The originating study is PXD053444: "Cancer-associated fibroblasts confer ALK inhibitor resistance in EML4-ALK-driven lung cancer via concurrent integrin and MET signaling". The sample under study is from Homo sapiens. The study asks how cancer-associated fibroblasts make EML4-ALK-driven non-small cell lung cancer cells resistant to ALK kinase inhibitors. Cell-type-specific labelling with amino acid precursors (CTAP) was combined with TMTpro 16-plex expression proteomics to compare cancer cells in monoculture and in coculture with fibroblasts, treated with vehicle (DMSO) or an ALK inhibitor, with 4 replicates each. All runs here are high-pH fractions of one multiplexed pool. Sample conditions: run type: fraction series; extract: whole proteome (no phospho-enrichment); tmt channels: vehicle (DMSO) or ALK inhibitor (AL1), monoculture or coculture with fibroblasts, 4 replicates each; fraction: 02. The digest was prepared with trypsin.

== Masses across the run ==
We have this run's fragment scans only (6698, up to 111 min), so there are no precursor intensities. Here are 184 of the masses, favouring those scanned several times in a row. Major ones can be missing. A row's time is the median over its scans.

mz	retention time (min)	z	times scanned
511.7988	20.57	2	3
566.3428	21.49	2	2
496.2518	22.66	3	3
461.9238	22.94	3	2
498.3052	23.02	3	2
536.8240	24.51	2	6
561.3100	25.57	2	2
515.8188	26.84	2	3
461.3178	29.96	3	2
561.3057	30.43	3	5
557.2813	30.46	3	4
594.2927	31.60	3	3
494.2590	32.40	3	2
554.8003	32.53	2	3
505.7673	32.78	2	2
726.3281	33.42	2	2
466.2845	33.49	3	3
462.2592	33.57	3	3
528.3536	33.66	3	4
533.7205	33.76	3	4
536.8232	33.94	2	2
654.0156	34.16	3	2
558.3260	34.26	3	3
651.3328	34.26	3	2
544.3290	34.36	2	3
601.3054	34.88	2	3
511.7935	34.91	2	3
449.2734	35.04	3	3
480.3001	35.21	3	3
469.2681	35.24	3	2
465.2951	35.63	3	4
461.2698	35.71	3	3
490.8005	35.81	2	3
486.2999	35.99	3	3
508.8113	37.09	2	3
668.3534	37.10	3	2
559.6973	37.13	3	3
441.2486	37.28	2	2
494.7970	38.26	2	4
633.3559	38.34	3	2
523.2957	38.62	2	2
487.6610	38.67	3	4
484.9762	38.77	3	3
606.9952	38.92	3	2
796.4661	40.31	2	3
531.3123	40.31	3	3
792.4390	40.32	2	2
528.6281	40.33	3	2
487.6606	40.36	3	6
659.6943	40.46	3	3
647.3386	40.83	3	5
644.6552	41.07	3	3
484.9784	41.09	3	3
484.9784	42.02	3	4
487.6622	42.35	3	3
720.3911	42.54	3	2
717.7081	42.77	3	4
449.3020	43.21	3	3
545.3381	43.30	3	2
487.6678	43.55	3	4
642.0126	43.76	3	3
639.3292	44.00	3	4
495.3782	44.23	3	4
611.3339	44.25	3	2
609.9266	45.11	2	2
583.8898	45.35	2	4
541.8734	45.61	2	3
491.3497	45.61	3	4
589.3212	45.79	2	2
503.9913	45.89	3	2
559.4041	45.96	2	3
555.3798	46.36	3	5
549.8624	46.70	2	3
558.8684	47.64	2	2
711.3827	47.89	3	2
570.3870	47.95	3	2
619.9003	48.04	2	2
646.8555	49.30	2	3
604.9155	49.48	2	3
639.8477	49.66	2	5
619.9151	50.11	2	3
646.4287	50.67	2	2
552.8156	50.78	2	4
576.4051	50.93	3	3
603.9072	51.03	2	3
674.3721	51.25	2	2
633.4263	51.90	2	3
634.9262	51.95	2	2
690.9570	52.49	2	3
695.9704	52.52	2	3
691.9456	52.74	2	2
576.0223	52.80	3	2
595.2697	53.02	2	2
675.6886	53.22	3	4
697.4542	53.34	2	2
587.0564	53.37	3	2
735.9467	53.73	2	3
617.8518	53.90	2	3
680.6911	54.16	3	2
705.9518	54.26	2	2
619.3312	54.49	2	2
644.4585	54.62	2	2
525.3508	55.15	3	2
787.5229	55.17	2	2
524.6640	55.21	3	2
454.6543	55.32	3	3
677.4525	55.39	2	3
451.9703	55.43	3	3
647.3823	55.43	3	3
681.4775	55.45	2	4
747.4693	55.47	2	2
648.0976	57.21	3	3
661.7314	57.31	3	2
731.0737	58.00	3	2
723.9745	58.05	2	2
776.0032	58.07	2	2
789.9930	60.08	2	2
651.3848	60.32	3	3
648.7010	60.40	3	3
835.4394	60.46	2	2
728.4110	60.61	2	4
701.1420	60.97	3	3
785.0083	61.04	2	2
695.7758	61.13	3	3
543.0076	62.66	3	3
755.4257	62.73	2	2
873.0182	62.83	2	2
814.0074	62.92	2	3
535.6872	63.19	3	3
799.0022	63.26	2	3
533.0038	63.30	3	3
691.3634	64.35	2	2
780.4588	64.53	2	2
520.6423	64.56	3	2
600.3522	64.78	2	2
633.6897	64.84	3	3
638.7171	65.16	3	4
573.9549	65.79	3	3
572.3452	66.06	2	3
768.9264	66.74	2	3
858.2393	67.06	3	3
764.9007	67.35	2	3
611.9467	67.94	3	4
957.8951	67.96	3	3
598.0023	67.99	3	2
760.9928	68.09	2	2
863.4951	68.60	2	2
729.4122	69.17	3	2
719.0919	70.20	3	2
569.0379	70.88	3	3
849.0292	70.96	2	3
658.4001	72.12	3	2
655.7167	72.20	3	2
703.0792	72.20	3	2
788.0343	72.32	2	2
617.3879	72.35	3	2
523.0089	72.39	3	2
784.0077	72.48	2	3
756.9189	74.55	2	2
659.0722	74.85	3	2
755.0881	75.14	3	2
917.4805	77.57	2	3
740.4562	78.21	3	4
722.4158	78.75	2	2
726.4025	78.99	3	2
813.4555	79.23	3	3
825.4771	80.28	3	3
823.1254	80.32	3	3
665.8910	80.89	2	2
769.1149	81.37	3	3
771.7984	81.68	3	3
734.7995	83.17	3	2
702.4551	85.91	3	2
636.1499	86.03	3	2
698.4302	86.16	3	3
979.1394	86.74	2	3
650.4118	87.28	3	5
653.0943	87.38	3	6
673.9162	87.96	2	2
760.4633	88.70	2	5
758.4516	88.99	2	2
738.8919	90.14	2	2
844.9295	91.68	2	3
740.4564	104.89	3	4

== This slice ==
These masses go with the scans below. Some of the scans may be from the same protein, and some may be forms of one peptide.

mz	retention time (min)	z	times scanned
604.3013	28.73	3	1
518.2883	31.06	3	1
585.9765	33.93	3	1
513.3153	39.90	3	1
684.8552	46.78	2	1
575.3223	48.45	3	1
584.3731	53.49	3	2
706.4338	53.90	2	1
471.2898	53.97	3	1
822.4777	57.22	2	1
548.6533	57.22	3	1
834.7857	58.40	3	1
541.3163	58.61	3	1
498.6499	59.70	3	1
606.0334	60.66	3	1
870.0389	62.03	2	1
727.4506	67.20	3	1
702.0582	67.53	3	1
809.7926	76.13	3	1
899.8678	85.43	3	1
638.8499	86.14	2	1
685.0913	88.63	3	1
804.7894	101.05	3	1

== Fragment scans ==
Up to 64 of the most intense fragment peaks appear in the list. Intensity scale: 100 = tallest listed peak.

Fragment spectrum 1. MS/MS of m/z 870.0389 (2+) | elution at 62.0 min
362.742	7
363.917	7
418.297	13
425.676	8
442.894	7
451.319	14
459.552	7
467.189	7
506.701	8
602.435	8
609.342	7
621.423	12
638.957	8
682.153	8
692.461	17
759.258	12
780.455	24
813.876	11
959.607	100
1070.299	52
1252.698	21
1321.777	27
Identified fragments: 451.319 (y1 +K[TMTpro]); 621.423 (y3 +GI); 692.461 (y4 +A); 1321.777 (y10); 418.297 (b1 +[TMTpro]-I); 780.455 (b4 +SFQ)
Interpretation: [TMTpro]-ISFQPAVAGIK[TMTpro], 0.99

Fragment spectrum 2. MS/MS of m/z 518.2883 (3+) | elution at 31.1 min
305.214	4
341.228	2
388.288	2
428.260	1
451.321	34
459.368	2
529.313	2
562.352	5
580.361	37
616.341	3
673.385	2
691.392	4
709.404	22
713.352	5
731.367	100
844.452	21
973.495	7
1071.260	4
Identified fragments: 451.321 (y1 +K[TMTpro]); 580.361 (y2 +E); 709.404 (y3 +E); 341.228 (b3 +RLA); 428.260 (b4 +S); 529.313 (b5 +T); 616.341 (b6 +S); 731.367 (b7 +D); 844.452 (b8 +I); 973.495 (b9 +E); 562.352 (y2-H2O); 691.392 (y3-H2O); 713.352 (b7-H2O); 305.214 (intact tag)
Interpretation: RLASTSDIEEK[TMTpro], 0.99

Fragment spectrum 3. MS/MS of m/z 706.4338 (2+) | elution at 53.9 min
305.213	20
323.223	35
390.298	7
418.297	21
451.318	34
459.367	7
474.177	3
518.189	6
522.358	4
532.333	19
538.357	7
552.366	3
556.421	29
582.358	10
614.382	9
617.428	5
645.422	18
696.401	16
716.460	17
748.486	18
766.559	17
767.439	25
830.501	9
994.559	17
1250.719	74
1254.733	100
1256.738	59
Identified fragments: 451.318 (y1 +K[TMTpro]); 582.358 (y2 +M); 696.401 (y3 +N); 767.439 (y4 +A); 994.559 (y6 +NI); 418.297 (b1 +[TMTpro]-L); 532.333 (b2 +N); 645.422 (b3 +I); 716.460 (b4 +A); 830.501 (b5 +N); 390.298 (a1); 617.428 (a3); 305.213 (intact tag)
Interpretation: [TMTpro]-LNIANMK[TMTpro], 0.99

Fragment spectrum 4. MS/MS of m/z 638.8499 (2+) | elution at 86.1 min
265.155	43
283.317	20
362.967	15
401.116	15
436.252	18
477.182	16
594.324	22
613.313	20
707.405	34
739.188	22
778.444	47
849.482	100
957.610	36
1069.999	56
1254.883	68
Identified fragments: 265.155 (y2 +FV); 436.252 (b1 +[TMTpro]-M); 594.324 (b3 +SA); 707.405 (b4 +L); 778.444 (b5 +A); 849.482 (b6 +A)
Interpretation: [TMTpro]-MSALAAYFV, 0.99

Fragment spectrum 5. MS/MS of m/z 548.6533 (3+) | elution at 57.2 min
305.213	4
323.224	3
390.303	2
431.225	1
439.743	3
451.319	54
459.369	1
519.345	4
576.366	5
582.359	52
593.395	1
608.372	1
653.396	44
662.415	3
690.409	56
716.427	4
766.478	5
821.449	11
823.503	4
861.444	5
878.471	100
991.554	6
Identified fragments: 451.319 (y1 +K[TMTpro]); 582.359 (y2 +M); 653.396 (y3 +A); 766.478 (y4 +L); 823.503 (y5 +G); 519.345 (b2 +[TMTpro]-IT); 576.366 (b3 +G); 690.409 (b4 +N); 821.449 (b5 +M); 878.471 (b6 +G); 991.554 (b7 +L); 861.444 (b6-NH3); 390.303 (a1); 662.415 (a4); 305.213 (intact tag)
Interpretation: [TMTpro]-ITGNMGLAMK[TMTpro], 0.99

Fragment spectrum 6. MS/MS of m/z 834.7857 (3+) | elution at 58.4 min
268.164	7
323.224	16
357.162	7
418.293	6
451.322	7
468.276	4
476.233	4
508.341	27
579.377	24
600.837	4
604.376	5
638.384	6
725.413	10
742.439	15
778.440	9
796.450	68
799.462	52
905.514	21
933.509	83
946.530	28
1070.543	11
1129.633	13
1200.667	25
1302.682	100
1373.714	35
Identified fragments: 451.322 (y1 +K[TMTpro]); 508.341 (y2 +G); 579.377 (y3 +A); 742.439 (y4 +Y); 799.462 (y5 +G); 946.530 (y6 +F); 1302.682 (y9 +PQM); 1373.714 (y10 +A); 468.276 (b1 +[TMTpro]-Y); 638.384 (b3 +GL); 725.413 (b4 +S); 796.450 (b5 +A); 933.509 (b6 +H); 1129.633 (b8 +PV); 1200.667 (b9 +A); 600.837 (b9(2+)); 778.440 (b5-H2O); 905.514 (a6); 268.164 (int PVA)
Interpretation: [TMTpro]-YGLSAHPVAPQMFGYAGK[TMTpro], 0.99

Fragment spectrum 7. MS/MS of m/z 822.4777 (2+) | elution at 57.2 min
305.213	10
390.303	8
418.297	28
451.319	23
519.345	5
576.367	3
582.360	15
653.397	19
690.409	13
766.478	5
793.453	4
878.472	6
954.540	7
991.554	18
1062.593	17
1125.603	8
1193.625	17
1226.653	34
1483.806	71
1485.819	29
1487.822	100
The same neutral mass as scan 5, in a different charge state and at about the same time. Shared peaks include that scan's b3, b4, b6, b7, y1, y2, y3 and y4.
Identified fragments: 451.319 (y1 +K[TMTpro]); 582.360 (y2 +M); 653.397 (y3 +A); 766.478 (y4 +L); 954.540 (y6 +MG); 1125.603 (y8 +GN); 1226.653 (y9 +T); 418.297 (b1 +[TMTpro]-I); 519.345 (b2 +T); 576.367 (b3 +G); 690.409 (b4 +N); 878.472 (b6 +MG); 991.554 (b7 +L); 1062.593 (b8 +A); 1193.625 (b9 +M); 390.303 (a1); 305.213 (intact tag)
Interpretation: [TMTpro]-ITGNMGLAMK[TMTpro], 0.99

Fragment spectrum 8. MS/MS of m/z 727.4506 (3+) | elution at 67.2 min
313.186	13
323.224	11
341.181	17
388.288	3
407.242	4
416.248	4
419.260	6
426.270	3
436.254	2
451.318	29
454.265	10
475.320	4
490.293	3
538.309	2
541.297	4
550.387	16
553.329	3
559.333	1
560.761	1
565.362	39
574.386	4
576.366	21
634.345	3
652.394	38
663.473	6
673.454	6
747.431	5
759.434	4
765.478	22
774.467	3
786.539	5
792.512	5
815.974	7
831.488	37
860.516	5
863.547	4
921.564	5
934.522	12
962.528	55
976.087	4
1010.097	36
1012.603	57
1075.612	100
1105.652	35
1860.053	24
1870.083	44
Identified fragments: 451.318 (y1 +K[TMTpro]); 550.387 (y2 +V); 663.473 (y3 +I); 792.512 (y4 +E); 863.547 (y5 +A); 419.260 (b1 +[TMTpro]-N); 490.293 (b2 +A); 634.345 (b4 +GS); 747.431 (b5 +L); 860.516 (b6 +L); 559.333 (b8(2+) +TR); 759.434 (b12(2+)); 815.974 (b13(2+) +I); 652.394 (y9-NH3(2+)); 765.478 (y11-NH3(2+))
Interpretation: [TMTpro]-NAGSLLTRSLAEIVK[TMTpro], 0.99

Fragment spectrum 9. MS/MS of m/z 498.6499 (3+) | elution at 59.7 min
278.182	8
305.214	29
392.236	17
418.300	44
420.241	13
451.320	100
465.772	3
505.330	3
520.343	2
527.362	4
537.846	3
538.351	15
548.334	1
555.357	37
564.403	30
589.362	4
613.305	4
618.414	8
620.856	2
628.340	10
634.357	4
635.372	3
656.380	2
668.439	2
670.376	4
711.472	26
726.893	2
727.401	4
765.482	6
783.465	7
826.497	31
Identified fragments: 451.320 (y1 +K[TMTpro]); 564.403 (y2 +L); 711.472 (y3 +F); 826.497 (y4 +D); 418.300 (b1 +[TMTpro]-I); 555.357 (b2 +H); 278.182 (b2(2+)); 668.439 (b3 +L); 783.465 (b4 +D); 392.236 (b4(2+)); 465.772 (b5(2+) +F); 527.362 (a2); 305.214 (intact tag)
Interpretation: [TMTpro]-IHLDFLK[TMTpro], 0.99

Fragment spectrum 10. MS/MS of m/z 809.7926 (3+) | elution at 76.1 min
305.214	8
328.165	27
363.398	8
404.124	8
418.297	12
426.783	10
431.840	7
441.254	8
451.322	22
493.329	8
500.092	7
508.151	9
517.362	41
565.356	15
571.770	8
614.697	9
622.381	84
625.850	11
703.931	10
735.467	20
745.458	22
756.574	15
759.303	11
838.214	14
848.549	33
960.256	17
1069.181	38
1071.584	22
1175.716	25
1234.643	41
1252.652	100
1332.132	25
Identified fragments: 451.322 (y1 +K[TMTpro]); 565.356 (y2 +N); 622.381 (y3 +G); 735.467 (y4 +L); 848.549 (y5 +L); 1175.716 (y8 +PMV); 418.297 (b1 +[TMTpro]-I); 517.362 (b2 +V); 745.458 (b4 +PM); 1252.652 (b8); 1071.584 (b7-H2O); 1234.643 (b8-H2O); 328.165 (int VPM); 441.254 (int PMVL); 305.214 (intact tag)
Interpretation: [TMTpro]-IVPMEQSYPMVLLGNK[TMTpro], 0.99

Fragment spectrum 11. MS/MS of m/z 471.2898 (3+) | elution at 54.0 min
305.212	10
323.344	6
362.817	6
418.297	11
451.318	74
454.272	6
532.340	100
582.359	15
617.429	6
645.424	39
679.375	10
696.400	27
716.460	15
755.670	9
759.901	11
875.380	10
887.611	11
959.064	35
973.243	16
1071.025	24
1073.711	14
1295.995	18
Same neutral mass as scan 3, in a different charge state and at about the same time. Recurring here: scan 3's b1, b2, b3, b4, y1, y2 and y3.
Identified fragments: 451.318 (y1 +K[TMTpro]); 582.359 (y2 +M); 696.400 (y3 +N); 418.297 (b1 +[TMTpro]-L); 532.340 (b2 +N); 645.424 (b3 +I); 716.460 (b4 +A); 679.375 (y3-NH3); 617.429 (a3); 305.212 (intact tag)
Interpretation: [TMTpro]-LNIANMK[TMTpro], 0.99

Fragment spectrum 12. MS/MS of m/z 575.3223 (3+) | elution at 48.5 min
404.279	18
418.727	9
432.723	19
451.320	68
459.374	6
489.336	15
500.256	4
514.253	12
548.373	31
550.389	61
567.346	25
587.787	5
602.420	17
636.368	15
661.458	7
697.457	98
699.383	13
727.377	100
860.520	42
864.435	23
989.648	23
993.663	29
Identified fragments: 451.320 (y1 +K[TMTpro]); 550.389 (y2 +V); 697.457 (y3 +F); 860.520 (y4 +Y); 404.279 (b1 +[TMTpro]-V); 567.346 (b2 +Y); 727.377 (b3 +C[Carbamidomethyl]); 864.435 (b4 +H); 432.723 (b4(2+)); 514.253 (b5(2+) +Y); 587.787 (b6(2+) +F); 699.383 (a3)
Interpretation: [TMTpro]-VYC[Carbamidomethyl]HYFVK[TMTpro], 0.99

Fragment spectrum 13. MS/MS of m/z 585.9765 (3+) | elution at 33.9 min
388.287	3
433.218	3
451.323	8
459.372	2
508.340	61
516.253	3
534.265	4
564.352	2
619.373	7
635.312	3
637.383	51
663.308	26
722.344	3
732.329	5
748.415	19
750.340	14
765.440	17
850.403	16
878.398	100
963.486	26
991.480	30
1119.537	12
Identified fragments: 451.323 (y1 +K[TMTpro]); 508.340 (y2 +G); 637.383 (y3 +E); 765.440 (y4 +Q); 433.218 (b3 +REF); 534.265 (b4 +T); 663.308 (b5 +E); 750.340 (b6 +S); 878.398 (b7 +Q); 991.480 (b8 +L); 1119.537 (b9 +Q); 619.373 (y3-H2O); 748.415 (y4-NH3); 516.253 (b4-H2O); 732.329 (b6-H2O); 635.312 (a5); 722.344 (a6); 850.403 (a7); 963.486 (a8)
Interpretation: REFTESQLQEGK[TMTpro], 0.99

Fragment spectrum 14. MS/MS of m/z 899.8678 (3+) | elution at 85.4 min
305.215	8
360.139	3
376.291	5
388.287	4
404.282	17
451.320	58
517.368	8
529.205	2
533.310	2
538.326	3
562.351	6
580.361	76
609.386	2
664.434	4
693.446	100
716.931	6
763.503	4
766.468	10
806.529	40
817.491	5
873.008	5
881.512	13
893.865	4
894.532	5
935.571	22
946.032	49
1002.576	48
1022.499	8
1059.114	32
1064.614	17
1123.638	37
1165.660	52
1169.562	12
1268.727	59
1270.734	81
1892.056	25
Identified fragments: 451.320 (y1 +K[TMTpro]); 580.361 (y2 +E); 693.446 (y3 +L); 806.529 (y4 +I); 935.571 (y5 +E); 1064.614 (y6 +E); 1165.660 (y7 +T); 404.282 (b1 +[TMTpro]-V); 517.368 (b2 +L); 664.434 (b3 +F); 763.503 (b4 +V); 609.386 (b8(2+)); 716.931 (b10(2+) +NT); 766.468 (b11(2+) +V); 881.512 (b13(2+) +TE); 946.032 (b14(2+) +E); 1002.576 (b15(2+) +I); 1059.114 (b16(2+) +L); 1123.638 (b17(2+) +E); 562.351 (y2-H2O); 376.291 (a1); 360.139 (int TEE); 305.215 (intact tag)
Interpretation: [TMTpro]-VLFVRNLANTVTEEILEK[TMTpro] picked at isotope +1, 0.99

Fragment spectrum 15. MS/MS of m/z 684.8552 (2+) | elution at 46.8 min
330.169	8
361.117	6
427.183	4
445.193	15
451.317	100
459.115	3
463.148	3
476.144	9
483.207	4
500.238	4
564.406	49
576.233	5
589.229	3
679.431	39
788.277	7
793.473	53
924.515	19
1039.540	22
Identified fragments: 451.317 (y1 +K[TMTpro]); 564.406 (y2 +I); 679.431 (y3 +D); 793.473 (y4 +N); 924.515 (y5 +M); 1039.540 (y6 +D); 330.169 (b3 +SEI); 445.193 (b4 +D); 576.233 (b5 +M); 427.183 (b4-H2O); 788.277 (b7-NH3); 361.117 (int DMN); 476.144 (int DMND)
Interpretation: SEIDMNDIK[TMTpro], 0.99

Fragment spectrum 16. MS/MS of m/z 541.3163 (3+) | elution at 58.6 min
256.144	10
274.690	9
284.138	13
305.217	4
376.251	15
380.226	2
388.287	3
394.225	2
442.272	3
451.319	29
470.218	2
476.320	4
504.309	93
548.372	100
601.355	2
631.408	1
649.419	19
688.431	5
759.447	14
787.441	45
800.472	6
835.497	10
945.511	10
Identified fragments: 451.319 (y1 +K[TMTpro]); 548.372 (y2 +P); 274.690 (y2(2+)); 649.419 (y3 +T); 835.497 (y4 +W); 376.251 (b1 +[TMTpro]-A); 504.309 (b2 +Q); 787.441 (b4 +PW); 631.408 (y3-H2O); 759.447 (a4); 256.144 (int PW-CO); 284.138 (int PW); 470.218 (int PWW)
Interpretation: [TMTpro]-AQPWWTPK[TMTpro], 0.99

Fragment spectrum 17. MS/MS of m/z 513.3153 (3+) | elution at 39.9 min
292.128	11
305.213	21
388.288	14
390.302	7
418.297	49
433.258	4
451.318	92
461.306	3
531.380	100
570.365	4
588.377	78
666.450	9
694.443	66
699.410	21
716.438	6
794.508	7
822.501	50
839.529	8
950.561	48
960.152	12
Identified fragments: 451.318 (y1 +K[TMTpro]); 588.377 (y2 +H); 716.438 (y3 +Q); 418.297 (b1 +[TMTpro]-L); 531.380 (b2 +L); 694.443 (b3 +Y); 822.501 (b4 +Q); 950.561 (b5 +Q); 570.365 (y2-H2O); 699.410 (y3-NH3); 390.302 (a1); 666.450 (a3); 794.508 (a4); 292.128 (int YQ); 305.213 (intact tag)
Interpretation: [TMTpro]-LLYQQHK[TMTpro], 0.99

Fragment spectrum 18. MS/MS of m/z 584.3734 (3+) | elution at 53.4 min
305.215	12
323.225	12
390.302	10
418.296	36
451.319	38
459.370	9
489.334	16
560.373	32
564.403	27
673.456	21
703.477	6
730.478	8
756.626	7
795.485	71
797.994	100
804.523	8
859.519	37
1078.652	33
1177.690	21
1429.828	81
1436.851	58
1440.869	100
Identified fragments: 451.319 (y1 +K[TMTpro]); 564.403 (y2 +L); 1078.652 (y7); 418.296 (b1 +[TMTpro]-L); 489.334 (b2 +A); 560.373 (b3 +A); 673.456 (b4 +I); 730.478 (b5 +G); 859.519 (b6 +E); 703.477 (y3-NH3); 804.523 (y4-NH3); 390.302 (a1); 305.215 (intact tag)
Interpretation: [TMTpro]-LAAIGEATRLK[TMTpro], 0.99

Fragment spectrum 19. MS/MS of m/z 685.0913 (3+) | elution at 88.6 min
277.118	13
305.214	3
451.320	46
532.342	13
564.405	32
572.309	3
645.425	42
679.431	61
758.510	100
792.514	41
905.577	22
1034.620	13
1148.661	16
Identified fragments: 451.320 (y1 +K[TMTpro]); 564.405 (y2 +L); 679.431 (y3 +D); 792.514 (y4 +I); 532.342 (b2 +[TMTpro]-NL); 645.425 (b3 +L); 758.510 (b4 +I); 905.577 (b5 +F); 1034.620 (b6 +E); 1148.661 (b7 +N); 277.118 (int FE); 305.214 (intact tag)
Interpretation: [TMTpro]-NLLIFENLIDLK[TMTpro], 0.99

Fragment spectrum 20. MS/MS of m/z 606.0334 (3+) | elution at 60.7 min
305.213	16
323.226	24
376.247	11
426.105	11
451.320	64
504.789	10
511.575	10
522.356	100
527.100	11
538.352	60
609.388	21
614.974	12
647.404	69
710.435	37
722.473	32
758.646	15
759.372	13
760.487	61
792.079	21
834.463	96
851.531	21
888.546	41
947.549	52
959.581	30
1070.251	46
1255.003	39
Identified fragments: 451.320 (y1 +K[TMTpro]); 538.352 (y2 +S); 609.388 (y3 +A); 710.435 (y4 +T); 376.247 (b1 +[TMTpro]-A); 647.404 (b4 +ITG); 760.487 (b5 +I); 888.546 (b6 +Q); 959.581 (b7 +A); 305.213 (intact tag)
Interpretation: [TMTpro]-AITGIQAFTASK[TMTpro], 0.99

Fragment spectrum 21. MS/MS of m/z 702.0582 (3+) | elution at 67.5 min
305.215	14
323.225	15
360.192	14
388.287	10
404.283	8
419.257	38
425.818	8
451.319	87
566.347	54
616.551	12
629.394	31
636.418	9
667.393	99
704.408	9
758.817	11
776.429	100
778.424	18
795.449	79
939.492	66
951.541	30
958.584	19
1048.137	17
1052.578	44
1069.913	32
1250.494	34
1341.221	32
Identified fragments: 451.319 (y1 +K[TMTpro]); 566.347 (y2 +D); 667.393 (y3 +T); 795.449 (y4 +Q); 951.541 (y6 +GV); 419.257 (b1 +[TMTpro]-N); 629.394 (b3 +PL); 776.429 (b4 +M[Oxidation]); 939.492 (b5 +Y); 1052.578 (b6 +L); 778.424 (y4-NH3); 305.215 (intact tag)
Interpretation: [TMTpro]-NPLM[Oxidation]YLTGVQTDK[TMTpro], 0.99

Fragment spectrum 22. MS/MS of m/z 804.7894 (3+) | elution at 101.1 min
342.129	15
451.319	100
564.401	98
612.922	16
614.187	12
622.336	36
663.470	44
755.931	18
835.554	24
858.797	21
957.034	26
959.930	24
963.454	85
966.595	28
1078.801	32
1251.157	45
Identified fragments: 451.319 (y1 +K[TMTpro]); 564.401 (y2 +L); 663.470 (y3 +V); 835.554 (y5 +TA); 966.595 (y6 +M); 622.336 (b3 +[TMTpro]-DTT); 963.454 (b6 +PDE); 342.129 (int PDE)
Interpretation: [TMTpro]-DTTPDELLSAVMTAVLK[TMTpro], 0.90

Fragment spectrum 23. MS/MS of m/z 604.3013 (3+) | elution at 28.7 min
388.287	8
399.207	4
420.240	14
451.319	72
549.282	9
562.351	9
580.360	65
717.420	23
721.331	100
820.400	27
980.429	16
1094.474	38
Identified fragments: 451.319 (y1 +K[TMTpro]); 580.360 (y2 +E); 717.420 (y3 +H); 420.240 (b1 +[TMTpro]-D); 549.282 (b2 +E); 721.331 (b4 +GD); 820.400 (b5 +V); 980.429 (b6 +C[Carbamidomethyl]); 1094.474 (b7 +N); 562.351 (y2-H2O)
Interpretation: [TMTpro]-DEGDVC[Carbamidomethyl]NHEK[TMTpro], 0.99

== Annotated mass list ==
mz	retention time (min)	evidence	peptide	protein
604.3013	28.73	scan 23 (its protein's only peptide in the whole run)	[TMTpro]-DEGDVC[Carbamidomethyl]NHEK[TMTpro]	MICU1 (rests on one peptide)
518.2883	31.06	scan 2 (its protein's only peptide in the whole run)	RLASTSDIEEK[TMTpro]	PPP1R12A (rests on one peptide)
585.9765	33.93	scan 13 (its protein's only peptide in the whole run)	REFTESQLQEGK[TMTpro]	TAGLN (rests on one peptide)
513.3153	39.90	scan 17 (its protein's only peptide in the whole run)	[TMTpro]-LLYQQHK[TMTpro]	EPG5 (rests on one peptide)
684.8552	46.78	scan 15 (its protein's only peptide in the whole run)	SEIDMNDIK[TMTpro]	ANXA1 (rests on one peptide)
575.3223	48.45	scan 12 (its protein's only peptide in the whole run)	[TMTpro]-VYC[Carbamidomethyl]HYFVK[TMTpro]	MRPL22 (rests on one peptide)
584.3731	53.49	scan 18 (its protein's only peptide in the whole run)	[TMTpro]-LAAIGEATRLK[TMTpro]	PLEC (rests on one peptide)
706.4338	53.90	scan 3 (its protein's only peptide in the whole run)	[TMTpro]-LNIANMK[TMTpro]	NECAP2 (rests on one peptide)
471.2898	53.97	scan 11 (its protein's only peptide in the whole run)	[TMTpro]-LNIANMK[TMTpro]	NECAP2 (rests on one peptide)
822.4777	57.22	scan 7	[TMTpro]-ITGNMGLAMK[TMTpro]	SCP2
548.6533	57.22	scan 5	[TMTpro]-ITGNMGLAMK[TMTpro]	SCP2
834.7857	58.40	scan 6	[TMTpro]-YGLSAHPVAPQMFGYAGK[TMTpro]	SCP2
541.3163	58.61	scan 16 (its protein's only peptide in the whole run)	[TMTpro]-AQPWWTPK[TMTpro]	ASPH (rests on one peptide)
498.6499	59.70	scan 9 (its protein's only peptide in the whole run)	[TMTpro]-IHLDFLK[TMTpro]	PDGFRA (rests on one peptide)
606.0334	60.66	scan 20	[TMTpro]-AITGIQAFTASK[TMTpro]	GCDH
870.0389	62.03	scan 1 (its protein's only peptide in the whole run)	[TMTpro]-ISFQPAVAGIK[TMTpro]	ITM2C (rests on one peptide)
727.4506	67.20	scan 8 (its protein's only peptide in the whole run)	[TMTpro]-NAGSLLTRSLAEIVK[TMTpro]	ATP6V1C1 (rests on one peptide)
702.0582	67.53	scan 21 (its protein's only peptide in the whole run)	[TMTpro]-NPLM[Oxidation]YLTGVQTDK[TMTpro]	ITGA2 (rests on one peptide)
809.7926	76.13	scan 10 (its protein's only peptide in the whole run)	[TMTpro]-IVPMEQSYPMVLLGNK[TMTpro]	RAB7B (rests on one peptide)
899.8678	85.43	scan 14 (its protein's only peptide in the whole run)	[TMTpro]-VLFVRNLANTVTEEILEK[TMTpro] picked at isotope +1	SYNCRIP (rests on one peptide)
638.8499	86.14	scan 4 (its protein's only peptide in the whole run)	[TMTpro]-MSALAAYFV	TOP3B (rests on one peptide)
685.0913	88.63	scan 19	[TMTpro]-NLLIFENLIDLK[TMTpro]	PRKDC
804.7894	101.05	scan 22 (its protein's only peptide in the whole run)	[TMTpro]-DTTPDELLSAVMTAVLK[TMTpro]	ACAA1 (rests on one peptide)

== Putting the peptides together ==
- Scans 5, 6 and 7: 2 peptides of Sterol carrier protein 2 (SCP2, P22307). These scans cover residues 151-168 and 525-534 of its 547 residues.